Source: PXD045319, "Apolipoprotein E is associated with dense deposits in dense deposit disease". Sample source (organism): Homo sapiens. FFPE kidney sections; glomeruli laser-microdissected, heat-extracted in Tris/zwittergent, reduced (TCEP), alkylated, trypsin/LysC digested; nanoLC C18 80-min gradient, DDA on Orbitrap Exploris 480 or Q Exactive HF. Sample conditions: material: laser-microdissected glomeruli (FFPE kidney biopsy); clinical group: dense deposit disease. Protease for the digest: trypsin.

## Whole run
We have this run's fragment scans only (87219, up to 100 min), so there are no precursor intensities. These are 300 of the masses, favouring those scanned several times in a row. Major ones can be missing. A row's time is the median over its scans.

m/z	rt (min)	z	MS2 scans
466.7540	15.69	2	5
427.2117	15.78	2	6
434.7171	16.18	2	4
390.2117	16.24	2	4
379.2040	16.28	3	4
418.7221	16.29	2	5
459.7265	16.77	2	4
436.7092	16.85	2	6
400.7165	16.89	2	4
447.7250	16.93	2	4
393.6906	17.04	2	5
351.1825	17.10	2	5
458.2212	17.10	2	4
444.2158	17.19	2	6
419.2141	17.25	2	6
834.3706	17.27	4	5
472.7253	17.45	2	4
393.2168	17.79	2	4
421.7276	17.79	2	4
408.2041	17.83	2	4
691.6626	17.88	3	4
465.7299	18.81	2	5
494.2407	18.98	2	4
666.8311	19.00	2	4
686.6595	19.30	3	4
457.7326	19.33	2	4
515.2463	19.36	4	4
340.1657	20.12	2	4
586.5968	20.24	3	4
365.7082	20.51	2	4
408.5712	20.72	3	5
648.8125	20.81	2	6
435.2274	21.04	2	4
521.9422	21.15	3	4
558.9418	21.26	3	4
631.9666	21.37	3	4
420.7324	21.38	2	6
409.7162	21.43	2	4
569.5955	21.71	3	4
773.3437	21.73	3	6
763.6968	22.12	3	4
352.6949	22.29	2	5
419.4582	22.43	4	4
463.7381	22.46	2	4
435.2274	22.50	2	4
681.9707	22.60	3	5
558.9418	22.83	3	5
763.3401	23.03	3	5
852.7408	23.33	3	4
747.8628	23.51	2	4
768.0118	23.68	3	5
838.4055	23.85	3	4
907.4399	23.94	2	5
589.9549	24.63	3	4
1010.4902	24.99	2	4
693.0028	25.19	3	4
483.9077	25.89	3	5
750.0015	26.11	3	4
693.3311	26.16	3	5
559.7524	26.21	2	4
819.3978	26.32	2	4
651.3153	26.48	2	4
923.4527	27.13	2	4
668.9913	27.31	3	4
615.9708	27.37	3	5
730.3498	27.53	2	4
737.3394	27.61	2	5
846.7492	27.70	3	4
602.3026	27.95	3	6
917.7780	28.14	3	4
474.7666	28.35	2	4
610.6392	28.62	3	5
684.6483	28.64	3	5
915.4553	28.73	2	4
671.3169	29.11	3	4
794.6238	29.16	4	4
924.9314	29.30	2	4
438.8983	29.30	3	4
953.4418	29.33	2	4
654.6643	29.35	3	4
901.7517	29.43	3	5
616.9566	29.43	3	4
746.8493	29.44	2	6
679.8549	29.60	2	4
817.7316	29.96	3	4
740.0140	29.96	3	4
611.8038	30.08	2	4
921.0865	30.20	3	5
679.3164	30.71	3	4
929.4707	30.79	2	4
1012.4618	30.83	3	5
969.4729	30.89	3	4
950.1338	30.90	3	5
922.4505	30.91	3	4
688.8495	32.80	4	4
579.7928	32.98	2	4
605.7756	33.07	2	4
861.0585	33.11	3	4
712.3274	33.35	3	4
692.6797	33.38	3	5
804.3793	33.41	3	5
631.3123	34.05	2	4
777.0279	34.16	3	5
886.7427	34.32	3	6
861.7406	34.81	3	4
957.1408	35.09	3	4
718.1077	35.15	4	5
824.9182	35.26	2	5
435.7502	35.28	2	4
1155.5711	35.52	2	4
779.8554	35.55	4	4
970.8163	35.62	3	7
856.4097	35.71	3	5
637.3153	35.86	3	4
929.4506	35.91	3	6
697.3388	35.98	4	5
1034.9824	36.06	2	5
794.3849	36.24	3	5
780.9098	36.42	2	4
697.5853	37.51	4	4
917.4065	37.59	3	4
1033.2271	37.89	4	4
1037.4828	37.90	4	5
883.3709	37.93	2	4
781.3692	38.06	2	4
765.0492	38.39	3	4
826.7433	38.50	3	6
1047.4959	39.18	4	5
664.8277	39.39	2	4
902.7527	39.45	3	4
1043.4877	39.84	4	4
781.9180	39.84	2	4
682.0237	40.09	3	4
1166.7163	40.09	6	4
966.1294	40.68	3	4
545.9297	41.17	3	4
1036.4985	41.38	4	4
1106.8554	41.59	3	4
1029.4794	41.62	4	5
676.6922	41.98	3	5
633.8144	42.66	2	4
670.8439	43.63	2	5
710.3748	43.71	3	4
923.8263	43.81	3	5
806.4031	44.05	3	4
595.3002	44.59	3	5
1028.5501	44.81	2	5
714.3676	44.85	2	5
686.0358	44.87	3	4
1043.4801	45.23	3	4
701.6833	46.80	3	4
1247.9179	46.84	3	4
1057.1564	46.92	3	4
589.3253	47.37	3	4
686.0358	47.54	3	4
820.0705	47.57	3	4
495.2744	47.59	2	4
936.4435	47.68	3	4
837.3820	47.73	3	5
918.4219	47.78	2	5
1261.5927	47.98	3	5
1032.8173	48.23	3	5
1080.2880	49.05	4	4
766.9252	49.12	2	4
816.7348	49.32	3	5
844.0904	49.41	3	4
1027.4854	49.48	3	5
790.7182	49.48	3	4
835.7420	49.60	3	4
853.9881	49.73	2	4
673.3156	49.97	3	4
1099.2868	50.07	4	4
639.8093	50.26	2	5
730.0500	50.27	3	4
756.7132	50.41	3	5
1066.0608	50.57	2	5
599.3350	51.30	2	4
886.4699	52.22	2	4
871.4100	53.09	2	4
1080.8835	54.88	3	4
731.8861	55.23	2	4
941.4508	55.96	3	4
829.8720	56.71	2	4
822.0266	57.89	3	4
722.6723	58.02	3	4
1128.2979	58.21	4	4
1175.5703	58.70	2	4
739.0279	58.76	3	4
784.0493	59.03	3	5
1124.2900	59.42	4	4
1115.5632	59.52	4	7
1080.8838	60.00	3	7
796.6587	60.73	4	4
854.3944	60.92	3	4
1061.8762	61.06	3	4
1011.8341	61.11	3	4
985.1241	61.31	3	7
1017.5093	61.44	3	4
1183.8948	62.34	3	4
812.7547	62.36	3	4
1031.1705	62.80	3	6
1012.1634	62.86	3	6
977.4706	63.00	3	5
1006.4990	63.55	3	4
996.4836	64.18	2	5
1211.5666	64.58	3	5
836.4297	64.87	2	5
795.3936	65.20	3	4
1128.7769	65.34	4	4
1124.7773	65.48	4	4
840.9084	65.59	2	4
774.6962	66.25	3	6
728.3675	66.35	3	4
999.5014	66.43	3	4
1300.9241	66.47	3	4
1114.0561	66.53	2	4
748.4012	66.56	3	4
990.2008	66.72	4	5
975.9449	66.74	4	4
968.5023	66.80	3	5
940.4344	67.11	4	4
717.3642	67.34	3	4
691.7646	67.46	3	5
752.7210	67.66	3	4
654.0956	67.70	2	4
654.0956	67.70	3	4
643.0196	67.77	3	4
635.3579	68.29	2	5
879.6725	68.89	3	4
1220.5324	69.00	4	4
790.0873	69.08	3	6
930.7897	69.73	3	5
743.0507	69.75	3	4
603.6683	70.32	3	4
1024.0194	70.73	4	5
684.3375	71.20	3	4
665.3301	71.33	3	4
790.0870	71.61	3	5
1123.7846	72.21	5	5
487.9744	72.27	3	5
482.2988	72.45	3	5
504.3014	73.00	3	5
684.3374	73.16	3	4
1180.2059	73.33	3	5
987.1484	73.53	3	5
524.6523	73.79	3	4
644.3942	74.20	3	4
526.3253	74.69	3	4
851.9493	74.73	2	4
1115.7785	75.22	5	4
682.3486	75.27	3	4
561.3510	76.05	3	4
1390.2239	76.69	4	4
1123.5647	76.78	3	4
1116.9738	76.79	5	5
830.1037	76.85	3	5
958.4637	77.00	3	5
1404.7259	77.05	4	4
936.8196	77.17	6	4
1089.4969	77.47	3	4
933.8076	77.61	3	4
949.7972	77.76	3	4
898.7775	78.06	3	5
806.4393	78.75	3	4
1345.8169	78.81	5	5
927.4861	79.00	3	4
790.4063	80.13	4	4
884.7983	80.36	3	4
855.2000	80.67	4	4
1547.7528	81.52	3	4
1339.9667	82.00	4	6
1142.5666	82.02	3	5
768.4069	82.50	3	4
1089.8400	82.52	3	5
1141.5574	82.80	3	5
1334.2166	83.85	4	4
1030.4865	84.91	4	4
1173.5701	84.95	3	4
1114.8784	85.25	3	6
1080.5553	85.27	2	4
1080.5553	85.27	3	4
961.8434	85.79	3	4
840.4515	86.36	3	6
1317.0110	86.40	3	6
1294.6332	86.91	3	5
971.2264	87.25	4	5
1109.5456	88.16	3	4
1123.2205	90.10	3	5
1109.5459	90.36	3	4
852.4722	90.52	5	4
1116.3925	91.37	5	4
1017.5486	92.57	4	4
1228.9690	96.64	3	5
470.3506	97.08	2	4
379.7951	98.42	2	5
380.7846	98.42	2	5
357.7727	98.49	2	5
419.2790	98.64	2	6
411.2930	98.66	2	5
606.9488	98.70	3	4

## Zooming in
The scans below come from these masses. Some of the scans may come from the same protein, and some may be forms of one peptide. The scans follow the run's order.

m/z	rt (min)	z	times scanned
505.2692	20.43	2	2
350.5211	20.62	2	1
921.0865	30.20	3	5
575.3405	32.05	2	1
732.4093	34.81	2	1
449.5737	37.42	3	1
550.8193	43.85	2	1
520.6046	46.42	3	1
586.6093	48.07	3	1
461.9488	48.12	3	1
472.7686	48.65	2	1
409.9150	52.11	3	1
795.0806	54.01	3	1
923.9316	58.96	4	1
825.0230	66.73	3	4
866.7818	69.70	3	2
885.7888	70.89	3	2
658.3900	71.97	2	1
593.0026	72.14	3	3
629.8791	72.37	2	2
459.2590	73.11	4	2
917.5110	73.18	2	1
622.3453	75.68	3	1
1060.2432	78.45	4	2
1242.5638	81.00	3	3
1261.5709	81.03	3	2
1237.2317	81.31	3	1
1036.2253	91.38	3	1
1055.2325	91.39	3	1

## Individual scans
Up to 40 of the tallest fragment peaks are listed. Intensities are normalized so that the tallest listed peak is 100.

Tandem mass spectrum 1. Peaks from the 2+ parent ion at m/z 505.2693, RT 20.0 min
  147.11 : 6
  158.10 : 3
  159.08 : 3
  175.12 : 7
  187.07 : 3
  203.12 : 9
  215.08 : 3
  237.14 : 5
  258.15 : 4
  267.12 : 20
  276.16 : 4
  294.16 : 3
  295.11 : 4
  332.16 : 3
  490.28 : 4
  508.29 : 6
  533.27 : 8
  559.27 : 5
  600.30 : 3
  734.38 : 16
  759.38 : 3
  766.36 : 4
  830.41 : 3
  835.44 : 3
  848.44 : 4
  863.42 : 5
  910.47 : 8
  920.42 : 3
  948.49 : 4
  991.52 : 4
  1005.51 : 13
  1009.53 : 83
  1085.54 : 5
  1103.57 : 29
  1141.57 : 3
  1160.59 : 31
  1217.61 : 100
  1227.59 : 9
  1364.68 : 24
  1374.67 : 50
Peak assignments:
m/z 147.11: y1
m/z 258.15: y2-H2O
m/z 276.16: y2
m/z 294.16: b2
m/z 490.28: b4-H2O
m/z 508.29: b4
m/z 835.44: a7
m/z 863.42: b7
m/z 910.47: y7
m/z 1009.53: precursor
Top hit: VH[Carbamidomethyl]LTPEEK
Posterior probability: 25%
Other possibilities: [Carbamidomethyl]-VHLTPEEK - 10%
Same sequence; the site is what is uncertain.

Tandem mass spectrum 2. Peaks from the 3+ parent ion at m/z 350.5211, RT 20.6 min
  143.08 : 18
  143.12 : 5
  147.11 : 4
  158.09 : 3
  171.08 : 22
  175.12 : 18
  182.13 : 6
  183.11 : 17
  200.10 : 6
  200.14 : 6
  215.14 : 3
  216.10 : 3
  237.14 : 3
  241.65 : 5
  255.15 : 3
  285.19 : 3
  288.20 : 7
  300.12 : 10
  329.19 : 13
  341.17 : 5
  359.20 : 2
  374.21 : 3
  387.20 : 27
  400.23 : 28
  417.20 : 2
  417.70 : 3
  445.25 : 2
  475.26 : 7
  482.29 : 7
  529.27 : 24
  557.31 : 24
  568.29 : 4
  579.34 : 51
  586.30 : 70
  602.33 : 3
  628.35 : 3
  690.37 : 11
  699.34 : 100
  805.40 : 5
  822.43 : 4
Peak assignments:
m/z 158.09: y1-NH3
m/z 175.12: y1
m/z 200.14: a2
m/z 241.65: y3(2+)
m/z 288.20: y2
m/z 579.34: y4
m/z 690.37: y5-H2O
m/z 805.40: y6-NH3
m/z 822.43: y6
Top hit: QVNEPH[Carbamidomethyl]IR
Posterior probability: 90%
Other possibilities: nothing close

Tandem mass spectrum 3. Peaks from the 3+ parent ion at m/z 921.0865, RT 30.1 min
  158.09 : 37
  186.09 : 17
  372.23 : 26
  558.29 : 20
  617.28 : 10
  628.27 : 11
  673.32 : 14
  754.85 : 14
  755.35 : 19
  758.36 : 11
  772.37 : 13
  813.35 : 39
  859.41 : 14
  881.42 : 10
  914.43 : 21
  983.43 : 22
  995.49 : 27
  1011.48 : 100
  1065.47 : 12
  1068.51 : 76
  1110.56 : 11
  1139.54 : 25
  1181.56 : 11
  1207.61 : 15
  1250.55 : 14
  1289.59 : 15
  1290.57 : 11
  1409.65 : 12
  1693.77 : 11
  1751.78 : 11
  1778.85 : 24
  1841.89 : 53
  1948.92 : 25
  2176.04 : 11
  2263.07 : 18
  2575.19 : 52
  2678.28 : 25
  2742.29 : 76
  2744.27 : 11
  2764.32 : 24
Peak assignments: nothing assigned
Top hit: unknown

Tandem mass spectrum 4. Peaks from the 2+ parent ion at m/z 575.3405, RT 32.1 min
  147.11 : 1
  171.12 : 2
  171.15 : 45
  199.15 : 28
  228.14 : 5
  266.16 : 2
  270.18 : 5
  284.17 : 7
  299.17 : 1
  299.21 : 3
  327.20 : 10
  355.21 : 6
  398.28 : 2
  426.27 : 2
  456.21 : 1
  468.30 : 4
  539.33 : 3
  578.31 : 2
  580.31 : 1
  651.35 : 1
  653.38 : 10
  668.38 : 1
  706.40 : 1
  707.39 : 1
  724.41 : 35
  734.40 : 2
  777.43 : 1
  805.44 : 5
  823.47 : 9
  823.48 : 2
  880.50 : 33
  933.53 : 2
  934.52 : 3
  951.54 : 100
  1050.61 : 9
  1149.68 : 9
Peak assignments:
m/z 147.11: y1
m/z 171.12: VA internal
m/z 171.15: a2
m/z 199.15: b2
m/z 228.14: VAG internal
m/z 266.16: y2-H2O
m/z 270.18: b3
m/z 284.17: y2
m/z 299.17: NAL internal
m/z 299.21: a4
m/z 327.20: b4
m/z 355.21: y3
m/z 398.28: a5
m/z 426.27: b5
m/z 468.30: y4
m/z 539.33: y5
m/z 653.38: y6
m/z 707.39: y7-NH3
m/z 724.41: y7
m/z 823.47: y8
m/z 880.50: y9
m/z 934.52: y10-NH3
m/z 951.54: y10
m/z 1050.61: y11
m/z 1149.68: precursor
Top hit: VVAGVANALAHK
Posterior probability: 99%
Other possibilities: nothing close

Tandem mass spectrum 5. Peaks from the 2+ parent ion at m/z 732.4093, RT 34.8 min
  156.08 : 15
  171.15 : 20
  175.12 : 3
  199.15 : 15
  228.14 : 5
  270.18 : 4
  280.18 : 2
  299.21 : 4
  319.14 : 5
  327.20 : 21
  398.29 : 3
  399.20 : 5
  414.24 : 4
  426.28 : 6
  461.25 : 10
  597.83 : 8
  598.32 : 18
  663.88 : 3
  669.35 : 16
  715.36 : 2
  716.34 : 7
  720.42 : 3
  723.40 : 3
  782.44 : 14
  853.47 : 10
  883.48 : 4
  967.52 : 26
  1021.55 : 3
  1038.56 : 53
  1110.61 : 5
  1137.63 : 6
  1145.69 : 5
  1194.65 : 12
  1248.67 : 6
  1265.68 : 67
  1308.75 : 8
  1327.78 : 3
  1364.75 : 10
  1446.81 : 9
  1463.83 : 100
Compared with scan 4, the neutral mass is about 314.14 Da heavier. Recurring here: scan 4's b2, b3, b4 and b5. Moved by the same mass: scan 4's y1 to 461.25 (y3 here), y2 to 598.32 (y4 here), y3 to 669.35 (y5 here), y4 to 782.44 (y6 here), y5 to 853.47 (y7 here).
Peak assignments:
m/z 156.08: y1
m/z 171.15: a2
m/z 199.15: b2
m/z 228.14: VAG internal
m/z 270.18: b3
m/z 280.18: HK[Methyl] internal
m/z 299.21: a4
m/z 319.14: y2
m/z 327.20: b4
m/z 426.28: b5
m/z 461.25: y3
m/z 597.83: y11(2+)
m/z 598.32: y4
m/z 669.35: y5
m/z 782.44: y6
m/z 853.47: y7
m/z 967.52: y8
m/z 1038.56: y9
m/z 1137.63: y10
m/z 1145.69: b12
m/z 1194.65: y11
m/z 1265.68: y12
m/z 1308.75: b13
m/z 1364.75: y13
m/z 1463.83: precursor
Top hit: VVAGVANALAHK[Methyl]YH
Posterior probability: 90%
Other possibilities: nothing close

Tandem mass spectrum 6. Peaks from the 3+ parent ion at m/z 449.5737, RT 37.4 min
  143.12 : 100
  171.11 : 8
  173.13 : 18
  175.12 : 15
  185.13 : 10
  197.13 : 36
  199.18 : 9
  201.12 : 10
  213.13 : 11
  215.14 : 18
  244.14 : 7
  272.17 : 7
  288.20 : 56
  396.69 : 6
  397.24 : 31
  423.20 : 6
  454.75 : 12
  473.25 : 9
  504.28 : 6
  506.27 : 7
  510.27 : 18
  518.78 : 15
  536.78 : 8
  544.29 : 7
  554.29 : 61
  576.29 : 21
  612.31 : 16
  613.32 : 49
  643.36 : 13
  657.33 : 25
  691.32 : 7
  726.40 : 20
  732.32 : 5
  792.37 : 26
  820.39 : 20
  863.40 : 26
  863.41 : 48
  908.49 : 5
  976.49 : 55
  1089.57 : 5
Peak assignments:
m/z 143.12: a1
m/z 171.11: b1
m/z 175.12: y1
m/z 396.69: y6(2+)
m/z 423.20: y7-H2O(2+)
m/z 454.75: b8(2+)
m/z 536.78: y9-NH3(2+)
m/z 576.29: y4
m/z 691.32: y5
m/z 792.37: y6
m/z 863.40: y7
m/z 908.49: b8
m/z 976.49: y8
m/z 1089.57: y9
Top hit: [Carbamidomethyl]-LSIIATDHTYR
Posterior probability: 75%
Other possibilities: nothing close

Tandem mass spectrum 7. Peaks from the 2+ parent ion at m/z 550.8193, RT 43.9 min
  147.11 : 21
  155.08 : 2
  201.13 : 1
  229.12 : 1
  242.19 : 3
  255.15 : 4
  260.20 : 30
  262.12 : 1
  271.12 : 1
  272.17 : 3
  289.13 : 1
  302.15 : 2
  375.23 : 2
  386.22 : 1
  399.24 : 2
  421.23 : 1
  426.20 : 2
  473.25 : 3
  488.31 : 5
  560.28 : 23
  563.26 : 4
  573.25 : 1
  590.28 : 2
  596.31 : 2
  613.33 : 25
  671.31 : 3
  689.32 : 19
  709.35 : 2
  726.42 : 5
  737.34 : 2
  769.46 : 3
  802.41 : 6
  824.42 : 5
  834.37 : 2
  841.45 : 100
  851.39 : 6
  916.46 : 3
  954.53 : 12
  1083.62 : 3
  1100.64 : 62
Peak assignments:
m/z 147.11: y1
m/z 201.13: EV-CO internal
m/z 229.12: EV internal
m/z 242.19: y2-H2O
m/z 260.20: y2
m/z 375.23: y3
m/z 399.24: b3
m/z 421.23: b7(2+)
m/z 488.31: y4
m/z 596.31: b5-NH3
m/z 613.33: b5
m/z 726.42: b6
m/z 824.42: b7-NH3
m/z 841.45: b7
m/z 954.53: b8
m/z 1100.64: precursor
Top hit: RLEVDIDIK
Posterior probability: 99%
Other possibilities: nothing close
Another precursor seems to contribute: C[Carbamidomethyl]KPGFFNLESSNPR (3+), giving y2 272.17, b2 289.13, y3 386.22, y4 473.25, y5 560.28, b5 590.28, y6 689.32, b6 737.34, y7 802.41, b7 851.39, y8 916.46

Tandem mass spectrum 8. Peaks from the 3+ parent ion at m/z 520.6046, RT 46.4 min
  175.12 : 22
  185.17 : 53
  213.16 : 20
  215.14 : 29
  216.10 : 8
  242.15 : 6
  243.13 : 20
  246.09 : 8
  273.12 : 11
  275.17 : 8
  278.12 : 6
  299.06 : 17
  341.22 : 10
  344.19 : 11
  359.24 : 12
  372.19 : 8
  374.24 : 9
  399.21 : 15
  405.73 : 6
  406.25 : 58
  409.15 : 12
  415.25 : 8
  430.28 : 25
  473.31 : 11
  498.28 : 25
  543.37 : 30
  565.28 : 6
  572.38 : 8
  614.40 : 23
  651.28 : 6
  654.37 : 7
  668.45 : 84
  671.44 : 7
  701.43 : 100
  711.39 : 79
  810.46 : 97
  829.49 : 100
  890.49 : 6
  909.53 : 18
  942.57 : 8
Peak assignments:
m/z 175.12: y1
m/z 215.14: a2
m/z 243.13: b2
m/z 399.21: y3
m/z 405.73: y8(2+)
m/z 409.15: MNY internal
m/z 498.28: y4
m/z 651.28: b5
m/z 654.37: y6
m/z 711.39: y7
m/z 810.46: y8
m/z 909.53: y9
Top hit: LEMNYVVGGVVSHR
Posterior probability: 99%
Other possibilities: nothing close
Another precursor seems to contribute: VLQSALAAIR (2+), giving b2 213.16, b3 341.22, y3 359.24, y4 430.28, y5 543.37, y6 614.40, y7 701.43, y8 829.49, y9 942.57

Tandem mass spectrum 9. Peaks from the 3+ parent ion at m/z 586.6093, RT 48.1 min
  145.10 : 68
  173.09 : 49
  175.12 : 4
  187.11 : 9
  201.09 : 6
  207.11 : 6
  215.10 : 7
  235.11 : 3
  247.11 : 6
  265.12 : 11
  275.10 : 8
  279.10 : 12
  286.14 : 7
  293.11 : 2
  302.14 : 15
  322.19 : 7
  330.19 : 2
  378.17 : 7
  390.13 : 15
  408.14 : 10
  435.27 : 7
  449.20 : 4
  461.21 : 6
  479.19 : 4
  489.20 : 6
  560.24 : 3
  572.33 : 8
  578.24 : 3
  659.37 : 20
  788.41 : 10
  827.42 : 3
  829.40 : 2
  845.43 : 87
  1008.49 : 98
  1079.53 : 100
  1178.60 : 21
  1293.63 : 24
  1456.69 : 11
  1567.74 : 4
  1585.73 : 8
Peak assignments:
m/z 145.10: a2
m/z 173.09: b2
m/z 175.12: y1
m/z 187.11: DV-CO internal
m/z 201.09: AE internal
m/z 207.11: AY-CO internal
m/z 215.10: DV internal
m/z 235.11: AY internal
m/z 265.12: EY-CO internal
m/z 275.10: EY-H2O internal
m/z 279.10: YD internal
m/z 286.14: DVA internal
m/z 293.11: EY internal
m/z 302.14: b3
m/z 322.19: y2
m/z 330.19: y5(2+)
m/z 378.17: YDV internal
m/z 390.13: EYD-H2O internal
m/z 408.14: EYD internal
m/z 435.27: y3
m/z 449.20: YDVA internal
m/z 572.33: y4
m/z 659.37: y5
m/z 788.41: y6
m/z 827.42: y7-H2O
m/z 845.43: y7
m/z 1008.49: y8
m/z 1079.53: y9
m/z 1178.60: y10
m/z 1293.63: y11
m/z 1456.69: y12
m/z 1567.74: y13-H2O
m/z 1585.73: y13
Top hit: TAEYDVAYGESHLFR
Posterior probability: 99%
Other possibilities: nothing close

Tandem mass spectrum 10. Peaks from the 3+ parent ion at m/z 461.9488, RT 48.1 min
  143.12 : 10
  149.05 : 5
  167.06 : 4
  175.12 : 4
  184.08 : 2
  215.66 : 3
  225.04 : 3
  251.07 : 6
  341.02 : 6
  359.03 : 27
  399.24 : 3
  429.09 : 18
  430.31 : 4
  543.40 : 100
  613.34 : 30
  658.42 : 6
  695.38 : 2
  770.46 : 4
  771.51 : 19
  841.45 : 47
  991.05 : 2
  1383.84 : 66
Relative to scan 7, this peptide measures about 283.20 Da heavier. The peaks in common include scan 7's b3, b5 and b7. Moved by the same mass: scan 7's y1 to 430.31 (y3 here), y2 to 543.40 (y4 here), y3 to 658.42 (y5 here), y4 to 771.51 (y6 here).
Peak assignments:
m/z 175.12: y1
m/z 215.66: y3(2+)
m/z 399.24: b3
m/z 430.31: y3
m/z 543.40: y4
m/z 613.34: b5
m/z 658.42: y5
m/z 771.51: y6
m/z 841.45: b7
m/z 1383.84: precursor
Top hit: RLEVDIDIK[Methyl]IR
Posterior probability: 90%
Other possibilities: nothing close

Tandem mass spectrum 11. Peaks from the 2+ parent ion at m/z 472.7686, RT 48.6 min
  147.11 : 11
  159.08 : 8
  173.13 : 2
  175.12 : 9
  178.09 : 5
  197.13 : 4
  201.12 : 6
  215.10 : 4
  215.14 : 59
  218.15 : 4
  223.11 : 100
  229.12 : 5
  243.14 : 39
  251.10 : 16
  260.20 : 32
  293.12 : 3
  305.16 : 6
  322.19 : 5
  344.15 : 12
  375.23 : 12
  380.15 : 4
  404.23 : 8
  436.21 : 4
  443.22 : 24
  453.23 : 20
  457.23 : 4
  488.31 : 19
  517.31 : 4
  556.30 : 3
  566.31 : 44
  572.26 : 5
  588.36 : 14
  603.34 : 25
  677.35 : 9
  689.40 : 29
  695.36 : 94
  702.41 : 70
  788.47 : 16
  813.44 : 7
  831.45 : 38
Compared with scan 7, this peptide measures about 156.10 Da lighter. The peaks in common include scan 7's y1, y2, y3 and y4. Shifted by that mass: scan 7's b3 to 243.14 (b2 here), b5 to 457.23 (b4 here).
Peak assignments:
m/z 147.11: y1
m/z 201.12: EV-CO internal
m/z 215.10: VD internal
m/z 215.14: a2
m/z 229.12: EV internal
m/z 243.14: b2
m/z 260.20: y2
m/z 344.15: EVD internal
m/z 375.23: y3
m/z 443.22: VDID internal
m/z 457.23: b4
m/z 488.31: y4
m/z 603.34: y5
m/z 702.41: y6
m/z 813.44: y7-H2O
m/z 831.45: y7
Top hit: LEVDIDIK
Posterior probability: 99%
Other possibilities: nothing close
Another precursor seems to contribute: SYEIMFR (2+), giving y1 175.12, b2 251.10, y2 322.19, b3 380.15, y3 453.23, y4 566.31, y5 695.36

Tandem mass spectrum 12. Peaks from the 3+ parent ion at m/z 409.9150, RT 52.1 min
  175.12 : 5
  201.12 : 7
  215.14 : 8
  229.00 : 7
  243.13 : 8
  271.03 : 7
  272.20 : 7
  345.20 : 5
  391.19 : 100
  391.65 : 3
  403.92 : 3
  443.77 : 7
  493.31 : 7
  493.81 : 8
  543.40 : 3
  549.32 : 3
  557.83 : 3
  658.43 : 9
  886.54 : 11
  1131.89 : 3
Relative to scan 10, this peptide measures about 156.10 Da lighter. Shared peaks include scan 10's y1, y4 and y5. Moved by the same mass: that scan's b3 to 243.13 (b2 here).
Peak assignments:
m/z 175.12: y1
m/z 215.14: a2
m/z 243.13: b2
m/z 272.20: y4(2+)
m/z 443.77: y7(2+)
m/z 493.31: y8(2+)
m/z 493.81: y8(2+)+i
m/z 543.40: y4
m/z 557.83: y9(2+)
m/z 658.43: y5
m/z 886.54: y7
Top hit: LEVDIDIK[Methyl]IR
Posterior probability: 85%
Other possibilities: nothing close

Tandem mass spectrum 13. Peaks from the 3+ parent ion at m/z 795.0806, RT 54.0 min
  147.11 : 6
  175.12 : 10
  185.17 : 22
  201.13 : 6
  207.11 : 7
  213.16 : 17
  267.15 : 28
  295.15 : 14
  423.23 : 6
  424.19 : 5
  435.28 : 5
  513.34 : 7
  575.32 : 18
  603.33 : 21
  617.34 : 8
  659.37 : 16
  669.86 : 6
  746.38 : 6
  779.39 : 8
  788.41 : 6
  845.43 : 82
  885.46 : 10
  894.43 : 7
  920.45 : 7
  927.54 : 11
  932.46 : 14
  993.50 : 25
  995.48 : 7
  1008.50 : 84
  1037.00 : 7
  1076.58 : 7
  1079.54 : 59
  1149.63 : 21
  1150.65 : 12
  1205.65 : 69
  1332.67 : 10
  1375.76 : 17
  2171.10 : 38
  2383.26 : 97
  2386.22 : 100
Peak assignments:
m/z 175.12: y1
m/z 185.17: a2
m/z 201.13: VT internal
m/z 213.16: b2
m/z 423.23: y7(2+)
m/z 435.28: y3
m/z 603.33: b11(2+)
m/z 659.37: y5
m/z 788.41: y6
m/z 845.43: y7
m/z 927.54: b9
m/z 1008.50: y8
m/z 1079.54: y9
m/z 1205.65: b11
m/z 1375.76: b13
m/z 2171.10: y19
m/z 2383.26: precursor
Top hit: VLVTGK[Methyl]TAE[Methyl]YDVAYGESHLFR
Posterior probability: 30%
Other possibilities: VLVTGK[Methyl]TAEYD[Methyl]VAYGESHLFR - 5%
Same sequence; the site is what is uncertain.

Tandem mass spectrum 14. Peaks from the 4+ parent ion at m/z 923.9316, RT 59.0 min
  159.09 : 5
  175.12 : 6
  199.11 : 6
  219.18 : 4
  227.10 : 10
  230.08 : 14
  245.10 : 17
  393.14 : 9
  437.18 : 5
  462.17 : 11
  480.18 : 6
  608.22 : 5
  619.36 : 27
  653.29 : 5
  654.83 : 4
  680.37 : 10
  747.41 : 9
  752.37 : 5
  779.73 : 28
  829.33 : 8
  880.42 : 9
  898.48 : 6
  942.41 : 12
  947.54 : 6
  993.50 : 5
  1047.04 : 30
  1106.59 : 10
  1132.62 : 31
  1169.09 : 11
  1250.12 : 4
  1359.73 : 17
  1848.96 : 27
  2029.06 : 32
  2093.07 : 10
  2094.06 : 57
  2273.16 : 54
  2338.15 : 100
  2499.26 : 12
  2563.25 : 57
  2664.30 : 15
Peak assignments:
m/z 159.09: imm(W)
m/z 175.12: y1
m/z 199.11: TP internal
m/z 227.10: PE internal
m/z 230.08: b2
m/z 245.10: PM[Oxidation] internal
m/z 393.14: b3
m/z 437.18: SYW internal
m/z 462.17: b4-H2O
m/z 480.18: b4
m/z 619.36: y5
m/z 747.41: y6
m/z 779.73: y20(3+)
m/z 829.33: b6
m/z 942.41: b7
m/z 947.54: y8
m/z 1047.04: y18(2+)
m/z 1132.62: y10
m/z 2029.06: y18-CH4SO
m/z 2093.07: y18
m/z 2273.16: y20-CH4SO
m/z 2499.26: y22-CH4SO
m/z 2563.25: y22
m/z 2664.30: y23
Top hit: NDYSYWLSTPEPM[Oxidation]PM[Oxidation]SM[Oxidation]QP[Oxidation]LKGQSIQPFISR
Posterior probability: 15%
Other possibilities: NDYSYWLSTPEPM[Oxidation]P[Oxidation]M[Oxidation]SM[Oxidation]QPLKGQSIQPFISR - 10%; NDYSYWLSTPEPM[Oxidation]P[Oxidation]MSM[Oxidation]QP[Oxidation]LKGQSIQPFISR - 10%; NDYSYWLSTPEP[Oxidation]MPM[Oxidation]SM[Oxidation]QP[Oxidation]LKGQSIQPFISR - 10%
Same sequence; the site is what is uncertain.

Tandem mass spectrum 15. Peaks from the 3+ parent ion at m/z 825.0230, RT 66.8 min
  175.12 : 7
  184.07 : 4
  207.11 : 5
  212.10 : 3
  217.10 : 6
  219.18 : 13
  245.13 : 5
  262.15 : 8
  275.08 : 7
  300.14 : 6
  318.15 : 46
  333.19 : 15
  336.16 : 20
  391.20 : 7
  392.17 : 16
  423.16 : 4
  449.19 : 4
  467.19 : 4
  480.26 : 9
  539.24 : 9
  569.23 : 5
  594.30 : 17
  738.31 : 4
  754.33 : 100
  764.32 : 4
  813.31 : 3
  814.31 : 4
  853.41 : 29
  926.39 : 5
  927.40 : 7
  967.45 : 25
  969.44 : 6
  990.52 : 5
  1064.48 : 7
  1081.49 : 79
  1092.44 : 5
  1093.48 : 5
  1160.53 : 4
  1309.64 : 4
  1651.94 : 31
Peak assignments:
m/z 175.12: y1
m/z 207.11: a2
m/z 217.10: b2-H2O
m/z 245.13: PF internal
m/z 262.15: y2
m/z 275.08: C[Carbamidomethyl]N internal
m/z 318.15: b3-H2O
m/z 333.19: y3
m/z 336.16: b3
m/z 392.17: PFM[Oxidation] internal
m/z 449.19: b4-H2O
m/z 467.19: b4
m/z 480.26: y4
m/z 539.24: PFM[Oxidation]F internal
m/z 594.30: y5
m/z 754.33: y6
m/z 813.31: PFM[Oxidation]FC[Carbamidomethyl]N internal
m/z 853.41: y7
m/z 967.45: y8
m/z 1064.48: y9-NH3
m/z 1081.49: y9
Top hit: FSTMPFM[Oxidation]FC[Carbamidomethyl]NINNVC[Carbamidomethyl]NFASR
Posterior probability: 98%
Other possibilities: nothing close

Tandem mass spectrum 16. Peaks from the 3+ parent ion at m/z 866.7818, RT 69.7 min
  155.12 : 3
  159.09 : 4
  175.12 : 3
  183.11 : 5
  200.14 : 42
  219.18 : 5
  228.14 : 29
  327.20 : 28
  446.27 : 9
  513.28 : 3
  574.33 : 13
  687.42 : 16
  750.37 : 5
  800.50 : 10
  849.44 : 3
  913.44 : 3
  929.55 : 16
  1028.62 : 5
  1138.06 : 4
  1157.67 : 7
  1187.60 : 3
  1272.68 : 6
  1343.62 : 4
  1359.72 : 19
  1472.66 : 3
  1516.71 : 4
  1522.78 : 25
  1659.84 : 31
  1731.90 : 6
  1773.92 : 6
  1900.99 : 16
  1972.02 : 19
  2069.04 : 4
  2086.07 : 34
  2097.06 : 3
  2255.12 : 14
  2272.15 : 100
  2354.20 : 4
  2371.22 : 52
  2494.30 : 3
Peak assignments:
m/z 159.09: imm(W)
m/z 175.12: y1
m/z 200.14: a2
m/z 228.14: b2
m/z 327.20: b3
m/z 446.27: y4
m/z 513.28: b4
m/z 574.33: y5
m/z 687.42: y6
m/z 800.50: y7
m/z 929.55: y8
m/z 1028.62: y9
m/z 1157.67: y10
m/z 1272.68: y11
m/z 1359.72: y12
m/z 1522.78: y13
m/z 1659.84: y14
m/z 1900.99: y17
m/z 1972.02: y18
m/z 2069.04: y19-NH3
m/z 2086.07: y19
m/z 2255.12: y20-NH3
m/z 2272.15: y20
m/z 2354.20: y21-NH3
m/z 2371.22: y21
Top hit: NLVWNAGALHYSDEVEIIQGLTR
Posterior probability: 99%
Other possibilities: nothing close

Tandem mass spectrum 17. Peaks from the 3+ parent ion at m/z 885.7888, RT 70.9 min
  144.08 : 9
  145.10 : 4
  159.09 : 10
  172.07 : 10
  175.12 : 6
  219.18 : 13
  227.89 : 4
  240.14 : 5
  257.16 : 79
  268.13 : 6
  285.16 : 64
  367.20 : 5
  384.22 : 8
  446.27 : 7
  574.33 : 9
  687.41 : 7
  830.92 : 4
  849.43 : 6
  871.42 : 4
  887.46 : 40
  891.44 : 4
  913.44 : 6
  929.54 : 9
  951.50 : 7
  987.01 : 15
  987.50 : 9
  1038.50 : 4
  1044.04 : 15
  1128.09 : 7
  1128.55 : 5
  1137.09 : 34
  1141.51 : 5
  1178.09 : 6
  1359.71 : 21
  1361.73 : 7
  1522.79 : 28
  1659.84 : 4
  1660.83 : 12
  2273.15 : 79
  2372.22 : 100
Against scan 16, this peptide measures about 57.02 Da heavier. Recurring here: scan 16's y1, y4, y5, y6, y8, y12, y13 and y14. Moved by the same mass: scan 16's b2 to 285.16, b3 to 384.22.
Peak assignments:
m/z 144.08: a1
m/z 159.09: imm(W)
m/z 172.07: b1
m/z 175.12: y1
m/z 257.16: a2
m/z 268.13: b2-NH3
m/z 285.16: b2
m/z 367.20: b3-NH3
m/z 384.22: b3
m/z 446.27: y4
m/z 574.33: y5
m/z 687.41: y6
m/z 929.54: y8
m/z 1359.71: y12
m/z 1522.79: y13
m/z 1659.84: y14
Top hit: [Carbamidomethyl]-NLVWNAGALHYSDEVEIIQGLTR
Posterior probability: 80%
Other possibilities: nothing close

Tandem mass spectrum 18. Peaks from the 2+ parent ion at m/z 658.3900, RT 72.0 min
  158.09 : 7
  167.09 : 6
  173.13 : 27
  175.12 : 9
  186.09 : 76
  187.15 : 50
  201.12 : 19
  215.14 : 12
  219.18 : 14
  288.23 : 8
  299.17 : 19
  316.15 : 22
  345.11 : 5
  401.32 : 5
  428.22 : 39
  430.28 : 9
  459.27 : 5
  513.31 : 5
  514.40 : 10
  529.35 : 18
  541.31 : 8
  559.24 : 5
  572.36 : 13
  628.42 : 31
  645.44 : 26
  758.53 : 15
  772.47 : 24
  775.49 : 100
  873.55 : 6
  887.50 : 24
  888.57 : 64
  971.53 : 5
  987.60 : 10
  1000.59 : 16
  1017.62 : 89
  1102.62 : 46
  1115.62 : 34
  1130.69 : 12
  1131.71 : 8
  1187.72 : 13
Peak assignments:
m/z 158.09: a2
m/z 175.12: y1
m/z 186.09: b2
m/z 299.17: b3
m/z 428.22: b4
m/z 430.28: y4
m/z 513.31: a5
m/z 529.35: y5
m/z 541.31: b5
m/z 628.42: y6
m/z 775.49: y7
m/z 888.57: y8
m/z 1000.59: y9-NH3
m/z 1017.62: y9
m/z 1130.69: y10
m/z 1187.72: y11
Top hit: [Carbamidomethyl]-AGIEIFVVVVGR
Posterior probability: 90%
Other possibilities: nothing close

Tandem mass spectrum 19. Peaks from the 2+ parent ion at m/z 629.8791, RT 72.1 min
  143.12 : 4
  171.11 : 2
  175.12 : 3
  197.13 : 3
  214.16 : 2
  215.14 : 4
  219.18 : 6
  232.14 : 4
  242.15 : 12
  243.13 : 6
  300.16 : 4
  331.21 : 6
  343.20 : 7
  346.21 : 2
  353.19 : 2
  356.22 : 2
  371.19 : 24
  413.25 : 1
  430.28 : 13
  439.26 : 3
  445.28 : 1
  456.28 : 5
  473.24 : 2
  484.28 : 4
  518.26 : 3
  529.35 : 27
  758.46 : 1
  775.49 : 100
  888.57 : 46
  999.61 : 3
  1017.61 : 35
Against scan 18, this peptide measures about 57.02 Da lighter. Recurring here: scan 18's y1, y4, y5, y7, y8 and y9. Shifted by that mass: that scan's b3 to 242.15, b4 to 371.19, b5 to 484.28.
Peak assignments:
m/z 143.12: GI-CO internal
m/z 171.11: GI internal
m/z 175.12: y1
m/z 214.16: a3
m/z 215.14: IE-CO internal
m/z 232.14: y2
m/z 242.15: b3
m/z 243.13: IE internal
m/z 300.16: GIE internal
m/z 331.21: y3
m/z 343.20: a4
m/z 346.21: FVV internal
m/z 353.19: b4-H2O
m/z 356.22: IEI internal
m/z 371.19: b4
m/z 413.25: y4-NH3
m/z 430.28: y4
m/z 445.28: FVVV internal
m/z 456.28: a5
m/z 484.28: b5
m/z 529.35: y5
m/z 758.46: y7-NH3
m/z 775.49: y7
m/z 888.57: y8
m/z 999.61: y9-H2O
m/z 1017.61: y9
Top hit: AGIEIFVVVVGR
Posterior probability: 99%
Other possibilities: nothing close

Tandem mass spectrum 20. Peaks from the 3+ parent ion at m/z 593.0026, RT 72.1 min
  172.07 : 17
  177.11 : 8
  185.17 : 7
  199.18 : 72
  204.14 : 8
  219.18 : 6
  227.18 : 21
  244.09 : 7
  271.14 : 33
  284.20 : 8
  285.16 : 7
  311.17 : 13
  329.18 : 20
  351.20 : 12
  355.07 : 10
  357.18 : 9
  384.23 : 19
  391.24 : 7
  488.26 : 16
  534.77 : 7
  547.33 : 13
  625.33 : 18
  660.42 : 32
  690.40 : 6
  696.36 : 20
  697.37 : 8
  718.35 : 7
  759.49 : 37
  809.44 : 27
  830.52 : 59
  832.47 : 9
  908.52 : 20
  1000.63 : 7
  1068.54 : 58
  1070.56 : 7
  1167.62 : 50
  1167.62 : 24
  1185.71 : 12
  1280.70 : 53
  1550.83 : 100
Peak assignments:
m/z 172.07: GN internal
m/z 199.18: a2
m/z 204.14: y2
m/z 227.18: b2
m/z 271.14: GNV internal
m/z 284.20: b3
m/z 285.16: LGN internal
m/z 351.20: y3
m/z 384.23: LGNV internal
m/z 488.26: y4
m/z 534.77: y9(2+)
m/z 625.33: y5
m/z 690.40: y12(2+)
m/z 696.36: y6
m/z 809.44: y7
m/z 832.47: y15(2+)
m/z 908.52: y8
m/z 1068.54: y9
m/z 1167.62: y10
m/z 1280.70: y11
m/z 1550.83: y14
Top hit: LLGNVLVC[Carbamidomethyl]VLAHHFGK
Posterior probability: 99%
Other possibilities: nothing close
Another precursor seems to contribute: ADGLAVIGVLMK (2+), giving b3 244.09, b4 357.18, y3 391.24, y6 660.42, y7 759.49, y8 830.52, y10 1000.63

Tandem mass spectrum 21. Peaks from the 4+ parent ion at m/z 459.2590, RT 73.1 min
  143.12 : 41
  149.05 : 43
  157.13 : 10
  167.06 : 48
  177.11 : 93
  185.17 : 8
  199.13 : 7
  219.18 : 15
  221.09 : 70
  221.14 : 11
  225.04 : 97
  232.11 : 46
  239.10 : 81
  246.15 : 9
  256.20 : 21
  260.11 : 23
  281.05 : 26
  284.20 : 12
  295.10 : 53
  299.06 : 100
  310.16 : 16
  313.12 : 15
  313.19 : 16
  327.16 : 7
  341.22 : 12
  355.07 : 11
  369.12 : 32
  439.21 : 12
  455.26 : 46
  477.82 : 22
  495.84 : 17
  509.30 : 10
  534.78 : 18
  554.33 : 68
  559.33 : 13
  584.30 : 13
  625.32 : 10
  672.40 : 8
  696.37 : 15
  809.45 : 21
Against scan 20, this peptide measures about 57.02 Da heavier. The peaks in common include that scan's y5, y6, y7 and y9(2+). Shifted by that mass: that scan's b2 to 284.20, b3 to 341.22.
Peak assignments:
m/z 143.12: a1
m/z 256.20: a2
m/z 284.20: b2
m/z 341.22: b3
m/z 455.26: b4
m/z 534.78: y9(2+)
m/z 554.33: b5
m/z 584.30: y10(2+)
m/z 625.32: y5
m/z 696.37: y6
m/z 809.45: y7
Top hit: [Carbamidomethyl]-LLGNVLVC[Carbamidomethyl]VLAHHFGK
Posterior probability: 70%
Other possibilities: nothing close

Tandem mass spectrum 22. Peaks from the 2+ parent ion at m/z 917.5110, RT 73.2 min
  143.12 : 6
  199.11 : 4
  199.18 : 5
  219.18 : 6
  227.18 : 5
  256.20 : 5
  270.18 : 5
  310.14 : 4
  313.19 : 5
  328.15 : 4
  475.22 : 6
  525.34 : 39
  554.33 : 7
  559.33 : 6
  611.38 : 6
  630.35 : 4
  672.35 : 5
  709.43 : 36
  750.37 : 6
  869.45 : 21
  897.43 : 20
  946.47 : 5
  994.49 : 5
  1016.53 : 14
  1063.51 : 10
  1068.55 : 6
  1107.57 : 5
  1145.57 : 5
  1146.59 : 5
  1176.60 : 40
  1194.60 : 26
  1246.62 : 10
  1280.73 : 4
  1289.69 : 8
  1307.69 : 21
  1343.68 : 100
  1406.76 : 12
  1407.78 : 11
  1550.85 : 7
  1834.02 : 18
Peak assignments: nothing assigned
Top hit: no peptide assigned

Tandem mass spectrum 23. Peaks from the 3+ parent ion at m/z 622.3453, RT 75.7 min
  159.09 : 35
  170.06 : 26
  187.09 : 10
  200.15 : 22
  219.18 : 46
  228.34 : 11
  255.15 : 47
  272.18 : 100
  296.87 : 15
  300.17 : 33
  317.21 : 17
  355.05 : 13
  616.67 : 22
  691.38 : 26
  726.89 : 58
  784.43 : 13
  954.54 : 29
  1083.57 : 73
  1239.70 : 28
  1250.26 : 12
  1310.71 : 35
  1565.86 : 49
Peak assignments:
m/z 159.09: imm(W)
m/z 272.18: a2
m/z 300.17: b2
m/z 616.67: precursor-NH3(3+)
m/z 691.38: y12(2+)
m/z 726.89: y13(2+)
m/z 954.54: y7
m/z 1083.57: y8
m/z 1310.71: y11
m/z 1565.86: y14
Top hit: WLLAAAGVEFEEK[Methyl]FIK
Posterior probability: 25%
Other possibilities: WLLAAAGVEFE[Methyl]EKFIK - 5%; WLLAAAGVEFEE[Methyl]KFIK - 5%
Same sequence; the site is what is uncertain.

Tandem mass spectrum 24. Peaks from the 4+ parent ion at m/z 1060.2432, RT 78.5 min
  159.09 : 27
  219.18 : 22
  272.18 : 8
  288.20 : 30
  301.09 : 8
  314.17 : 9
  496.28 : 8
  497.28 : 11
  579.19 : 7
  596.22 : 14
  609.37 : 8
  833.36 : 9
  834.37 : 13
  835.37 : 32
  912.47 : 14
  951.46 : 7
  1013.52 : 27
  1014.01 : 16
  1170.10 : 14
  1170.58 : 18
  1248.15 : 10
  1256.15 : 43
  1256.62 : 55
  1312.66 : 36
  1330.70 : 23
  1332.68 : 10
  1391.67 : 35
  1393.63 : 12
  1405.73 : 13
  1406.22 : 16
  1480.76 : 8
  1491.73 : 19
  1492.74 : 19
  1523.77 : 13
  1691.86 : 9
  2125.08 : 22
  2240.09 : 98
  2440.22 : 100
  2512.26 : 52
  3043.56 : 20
Peak assignments:
m/z 159.09: imm(W)
m/z 288.20: y2
m/z 301.09: b3-H2O
m/z 314.17: VDV internal
m/z 579.19: b5-NH3
m/z 596.22: b5
m/z 912.47: y16(2+)
m/z 1013.52: y18(2+)
m/z 1170.10: y21(2+)
m/z 1256.15: y23(2+)
m/z 1312.66: y24(2+)
m/z 1405.73: y25(2+)
m/z 2125.08: y19
m/z 2240.09: y20
m/z 2440.22: y22
Top hit: GTC[Carbamidomethyl]NYYANSYSFWLATVDVSDM[Oxidation]FSKPQSETLKAGDLR
Posterior probability: 55%
Other possibilities: nothing close

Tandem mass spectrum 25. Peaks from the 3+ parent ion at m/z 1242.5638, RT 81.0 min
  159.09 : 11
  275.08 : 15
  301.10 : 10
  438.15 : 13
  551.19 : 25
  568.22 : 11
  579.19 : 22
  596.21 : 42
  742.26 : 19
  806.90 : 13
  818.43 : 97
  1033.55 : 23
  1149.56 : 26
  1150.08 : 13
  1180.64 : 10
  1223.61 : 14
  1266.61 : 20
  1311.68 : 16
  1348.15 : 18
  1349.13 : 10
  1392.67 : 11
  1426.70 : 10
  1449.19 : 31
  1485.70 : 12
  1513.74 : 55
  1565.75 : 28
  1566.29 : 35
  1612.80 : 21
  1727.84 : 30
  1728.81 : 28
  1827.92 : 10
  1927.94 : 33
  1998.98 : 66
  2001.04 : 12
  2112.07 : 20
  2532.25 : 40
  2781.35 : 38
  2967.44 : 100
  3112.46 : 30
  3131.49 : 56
Peak assignments:
m/z 159.09: imm(W)
m/z 275.08: C[Carbamidomethyl]N internal
m/z 301.10: b3-H2O
m/z 438.15: C[Carbamidomethyl]NY internal
m/z 568.22: a5
m/z 579.19: b5-NH3
m/z 596.21: b5
m/z 742.26: b6-NH3
m/z 806.90: y14(2+)
m/z 818.43: y7
m/z 1033.55: y9
m/z 1149.56: y20(2+)
m/z 1180.64: y10
m/z 1266.61: y22(2+)
m/z 1311.68: y11
m/z 1348.15: y23(2+)
m/z 1426.70: y12
m/z 1513.74: y13
m/z 1565.75: y27(2+)
m/z 1612.80: y14
m/z 1727.84: y15
m/z 1927.94: y17
m/z 1998.98: y18
m/z 2112.07: y19
m/z 2532.25: y22
m/z 2967.44: y26
m/z 3112.46: y27-H2O
Top hit: GTC[Carbamidomethyl]NYYANSYSFWLATVDVSDMFSKP[Oxidation]QSETLK
Posterior probability: 95%
Other possibilities: nothing close

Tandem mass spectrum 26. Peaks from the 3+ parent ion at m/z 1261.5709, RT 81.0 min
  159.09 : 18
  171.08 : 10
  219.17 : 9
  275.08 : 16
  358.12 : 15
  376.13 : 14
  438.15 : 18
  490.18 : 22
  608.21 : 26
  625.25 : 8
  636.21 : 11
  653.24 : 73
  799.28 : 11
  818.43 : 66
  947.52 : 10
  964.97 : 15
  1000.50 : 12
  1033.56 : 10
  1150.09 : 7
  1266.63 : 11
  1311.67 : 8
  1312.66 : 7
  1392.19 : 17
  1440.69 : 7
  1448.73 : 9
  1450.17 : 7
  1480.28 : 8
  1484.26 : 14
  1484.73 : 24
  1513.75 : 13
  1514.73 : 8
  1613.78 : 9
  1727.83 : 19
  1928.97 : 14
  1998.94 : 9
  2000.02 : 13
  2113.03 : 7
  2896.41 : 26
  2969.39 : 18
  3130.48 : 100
Peak assignments:
m/z 159.09: imm(W)
m/z 275.08: C[Carbamidomethyl]N internal
m/z 358.12: b3-H2O
m/z 376.13: b3
m/z 490.18: b4
m/z 625.25: a5
m/z 636.21: b5-NH3
m/z 653.24: b5
m/z 799.28: b6-NH3
m/z 818.43: y7
m/z 1033.56: y9
m/z 1266.63: y22(2+)
m/z 1311.67: y11
m/z 1513.75: y13
m/z 1727.83: y15
m/z 2896.41: y25
m/z 3130.48: y27
Top hit: [Carbamidomethyl]-GTC[Carbamidomethyl]NYYANSYSFWLATVDVSDMFSKP[Oxidation]QSETLK
Posterior probability: 40%
Other possibilities: nothing close

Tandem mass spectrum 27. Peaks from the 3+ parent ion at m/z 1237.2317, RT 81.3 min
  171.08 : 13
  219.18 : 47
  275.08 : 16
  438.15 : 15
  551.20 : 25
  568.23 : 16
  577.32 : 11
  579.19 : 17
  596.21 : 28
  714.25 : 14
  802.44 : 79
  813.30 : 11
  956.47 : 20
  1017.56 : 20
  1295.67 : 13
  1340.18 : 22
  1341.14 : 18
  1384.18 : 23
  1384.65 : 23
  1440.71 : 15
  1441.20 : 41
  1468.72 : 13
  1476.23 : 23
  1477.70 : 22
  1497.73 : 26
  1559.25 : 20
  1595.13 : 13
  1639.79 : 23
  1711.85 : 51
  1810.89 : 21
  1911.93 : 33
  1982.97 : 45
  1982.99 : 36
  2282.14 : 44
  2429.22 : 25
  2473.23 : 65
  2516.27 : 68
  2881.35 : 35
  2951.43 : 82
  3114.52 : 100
Relative to scan 25, the neutral mass is about 16.00 Da lighter. The peaks in common include scan 25's b5. Shifted by that mass: scan 25's y7 to 802.44, y9 to 1017.56, y11 to 1295.67, y13 to 1497.73, y15 to 1711.85.
Peak assignments:
m/z 275.08: C[Carbamidomethyl]N internal
m/z 438.15: C[Carbamidomethyl]NY internal
m/z 568.23: a5
m/z 577.32: y5
m/z 579.19: b5-NH3
m/z 596.21: b5
m/z 802.44: y7
m/z 956.47: y17(2+)
m/z 1017.56: y9
m/z 1295.67: y11
m/z 1340.18: y23(2+)
m/z 1440.71: y25(2+)
m/z 1476.23: y26(2+)
m/z 1497.73: y13
m/z 1711.85: y15
m/z 1810.89: y16
m/z 1911.93: y17
m/z 1982.97: y18
m/z 2282.14: y20
m/z 2429.22: y21
m/z 2516.27: y22
m/z 2951.43: y26
m/z 3114.52: y27
Top hit: GTC[Carbamidomethyl]NYYANSYSFWLATVDVSDMFSKPQSETLK
Posterior probability: 99%
Other possibilities: nothing close

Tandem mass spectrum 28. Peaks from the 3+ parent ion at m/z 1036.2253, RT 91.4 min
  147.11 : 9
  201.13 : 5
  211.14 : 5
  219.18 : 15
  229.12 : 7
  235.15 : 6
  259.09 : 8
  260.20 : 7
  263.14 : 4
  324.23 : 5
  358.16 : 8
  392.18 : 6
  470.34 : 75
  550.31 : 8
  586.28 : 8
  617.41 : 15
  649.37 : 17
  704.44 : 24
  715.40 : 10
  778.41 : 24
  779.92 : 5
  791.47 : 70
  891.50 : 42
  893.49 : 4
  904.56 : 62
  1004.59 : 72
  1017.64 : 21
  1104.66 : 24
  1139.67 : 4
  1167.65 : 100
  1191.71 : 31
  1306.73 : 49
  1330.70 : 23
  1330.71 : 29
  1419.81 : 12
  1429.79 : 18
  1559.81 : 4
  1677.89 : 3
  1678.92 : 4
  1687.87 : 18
Peak assignments:
m/z 147.11: y1
m/z 201.13: SL internal
m/z 211.14: PL internal
m/z 229.12: DI internal
m/z 235.15: YV-CO internal
m/z 259.09: EE internal
m/z 260.20: y2
m/z 263.14: YV internal
m/z 324.23: PLL internal
m/z 358.16: VEE internal
m/z 392.18: YVE internal
m/z 470.34: y4
m/z 550.31: b5
m/z 617.41: y5
m/z 649.37: b6
m/z 704.44: y6
m/z 715.40: b12(2+)
m/z 778.41: b7
m/z 779.92: b13(2+)
m/z 791.47: y7
m/z 891.50: b8
m/z 904.56: y8
m/z 1004.59: b9
m/z 1017.64: y9
m/z 1167.65: b10
m/z 1191.71: y11
m/z 1306.73: y12
m/z 1330.71: b11
m/z 1419.81: y13
m/z 1429.79: b12
m/z 1677.89: y15
m/z 1687.87: b14
Top hit: ADIHLVELLYYVEELDSSLISSFPLLK
Posterior probability: 99%
Other possibilities: nothing close

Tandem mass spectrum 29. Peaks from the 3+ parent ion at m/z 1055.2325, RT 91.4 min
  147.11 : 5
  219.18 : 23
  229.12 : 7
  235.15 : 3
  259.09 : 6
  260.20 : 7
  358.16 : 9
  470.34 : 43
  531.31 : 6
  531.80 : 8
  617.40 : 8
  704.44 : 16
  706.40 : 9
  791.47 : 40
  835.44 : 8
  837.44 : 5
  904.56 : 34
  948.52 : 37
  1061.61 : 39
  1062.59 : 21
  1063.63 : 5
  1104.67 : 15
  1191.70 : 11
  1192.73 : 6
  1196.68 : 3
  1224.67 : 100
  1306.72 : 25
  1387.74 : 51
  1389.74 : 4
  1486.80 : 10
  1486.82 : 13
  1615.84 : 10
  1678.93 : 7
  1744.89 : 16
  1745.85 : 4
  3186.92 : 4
Against scan 28, this peptide measures about 57.02 Da heavier. Shared peaks include that scan's y2, y4, y5, y6, y7, y8, y11 and y12. Shifted by that mass: that scan's b6 to 706.40, b7 to 835.44, b8 to 948.52, b9 to 1061.61, b10 to 1224.67.
Peak assignments:
m/z 147.11: y1
m/z 229.12: DI internal
m/z 259.09: EE internal
m/z 260.20: y2
m/z 358.16: VEE internal
m/z 470.34: y4
m/z 531.31: b9(2+)
m/z 617.40: y5
m/z 704.44: y6
m/z 706.40: b6
m/z 791.47: y7
m/z 835.44: b7
m/z 904.56: y8
m/z 948.52: b8
m/z 1061.61: b9
m/z 1104.67: y10
m/z 1191.70: y11
m/z 1196.68: a10
m/z 1224.67: b10
m/z 1306.72: y12
m/z 1387.74: b11
m/z 1486.80: b12
m/z 1615.84: b13
m/z 1744.89: b14
Top hit: ADIH[Carbamidomethyl]LVELLYYVEELDSSLISSFPLLK
Posterior probability: 50%
Other possibilities: [Carbamidomethyl]-ADIHLVELLYYVEELDSSLISSFPLLK - 5%
Same sequence; the site is what is uncertain.

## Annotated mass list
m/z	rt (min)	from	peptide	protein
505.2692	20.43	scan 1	VH[Carbamidomethyl]LTPEEK (only a guess)	HBB (or a close relative), if the peptide is right
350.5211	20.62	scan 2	QVNEPH[Carbamidomethyl]IR	COL6A1
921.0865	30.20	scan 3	unknown	-
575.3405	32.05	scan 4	VVAGVANALAHK	HBB (or a close relative)
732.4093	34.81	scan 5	VVAGVANALAHK[Methyl]YH	HBB (or a close relative)
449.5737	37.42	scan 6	[Carbamidomethyl]-LSIIATDHTYR (uncertain)	COL6A1, if the peptide is right
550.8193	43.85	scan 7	RLEVDIDIK	FGA
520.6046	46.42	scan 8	LEMNYVVGGVVSHR	FBLN1
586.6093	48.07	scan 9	TAEYDVAYGESHLFR	COL6A1
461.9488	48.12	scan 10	RLEVDIDIK[Methyl]IR	FGA
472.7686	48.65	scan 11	LEVDIDIK	FGA
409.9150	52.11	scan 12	LEVDIDIK[Methyl]IR	FGA
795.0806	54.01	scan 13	VLVTGK[Methyl]TAE[Methyl]YDVAYGESHLFR (only a guess)	COL6A1, if the peptide is right
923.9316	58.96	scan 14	NDYSYWLSTPEPM[Oxidation]PM[Oxidation]SM[Oxidation]QP[Oxidation]LKGQSIQPFISR (only a guess)	COL4A5, if the peptide is right
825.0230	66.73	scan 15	FSTMPFM[Oxidation]FC[Carbamidomethyl]NINNVC[Carbamidomethyl]NFASR	COL4A5
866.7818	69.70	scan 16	NLVWNAGALHYSDEVEIIQGLTR	COL6A1
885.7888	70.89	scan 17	[Carbamidomethyl]-NLVWNAGALHYSDEVEIIQGLTR (uncertain)	COL6A1, if the peptide is right
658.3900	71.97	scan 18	[Carbamidomethyl]-AGIEIFVVVVGR	COL6A1
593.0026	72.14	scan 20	LLGNVLVC[Carbamidomethyl]VLAHHFGK	HBB (or a close relative)
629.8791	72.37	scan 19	AGIEIFVVVVGR	COL6A1
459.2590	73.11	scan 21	[Carbamidomethyl]-LLGNVLVC[Carbamidomethyl]VLAHHFGK (uncertain)	HBB (or a close relative), if the peptide is right
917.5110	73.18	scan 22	unknown	-
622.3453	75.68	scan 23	WLLAAAGVEFEEK[Methyl]FIK (only a guess)	GSTA1 (or a close relative), if the peptide is right
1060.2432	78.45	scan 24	GTC[Carbamidomethyl]NYYANSYSFWLATVDVSDM[Oxidation]FSKPQSETLKAGDLR (uncertain)	COL4A5, if the peptide is right
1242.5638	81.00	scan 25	GTC[Carbamidomethyl]NYYANSYSFWLATVDVSDMFSKP[Oxidation]QSETLK	COL4A5
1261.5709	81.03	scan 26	[Carbamidomethyl]-GTC[Carbamidomethyl]NYYANSYSFWLATVDVSDMFSKP[Oxidation]QSETLK (only a guess)	COL4A5, if the peptide is right
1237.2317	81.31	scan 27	GTC[Carbamidomethyl]NYYANSYSFWLATVDVSDMFSKPQSETLK	COL4A5
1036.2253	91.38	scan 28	ADIHLVELLYYVEELDSSLISSFPLLK	GSTA1 (or a close relative)
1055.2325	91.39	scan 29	ADIH[Carbamidomethyl]LVELLYYVEELDSSLISSFPLLK (uncertain)	GSTA1 (or a close relative), if the peptide is right

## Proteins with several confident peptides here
- Scans 2, 9, 16, 18 and 19: 4 peptides of Collagen alpha-1(VI) chain (COL6A1, P12109). These scans cover residues 83-105, 965-984 and 991-1005 of its 1028 residues. Scans 6, 13 and 17 may belong here too.
- Scans 4, 5 and 20: 3 peptides of Hemoglobin subunit beta (HBB, P68871). These scans cover residues 106-121 and 134-147 of its 147 residues. 2 of the peptides could also come from a close relative. Scans 1 and 21 may belong here too.
- Scans 7, 10, 11 and 12: 4 peptides of Fibrinogen alpha chain (FGA, P02671). These scans cover residues 168-178 of its 866 residues.
- Scans 15, 25 and 27: 2 peptides of Collagen alpha-5(IV) chain (COL4A5, P29400). These scans cover residues 1513-1532 and 1636-1667 of its 1685 residues. Scans 14, 24 and 26 may belong here too.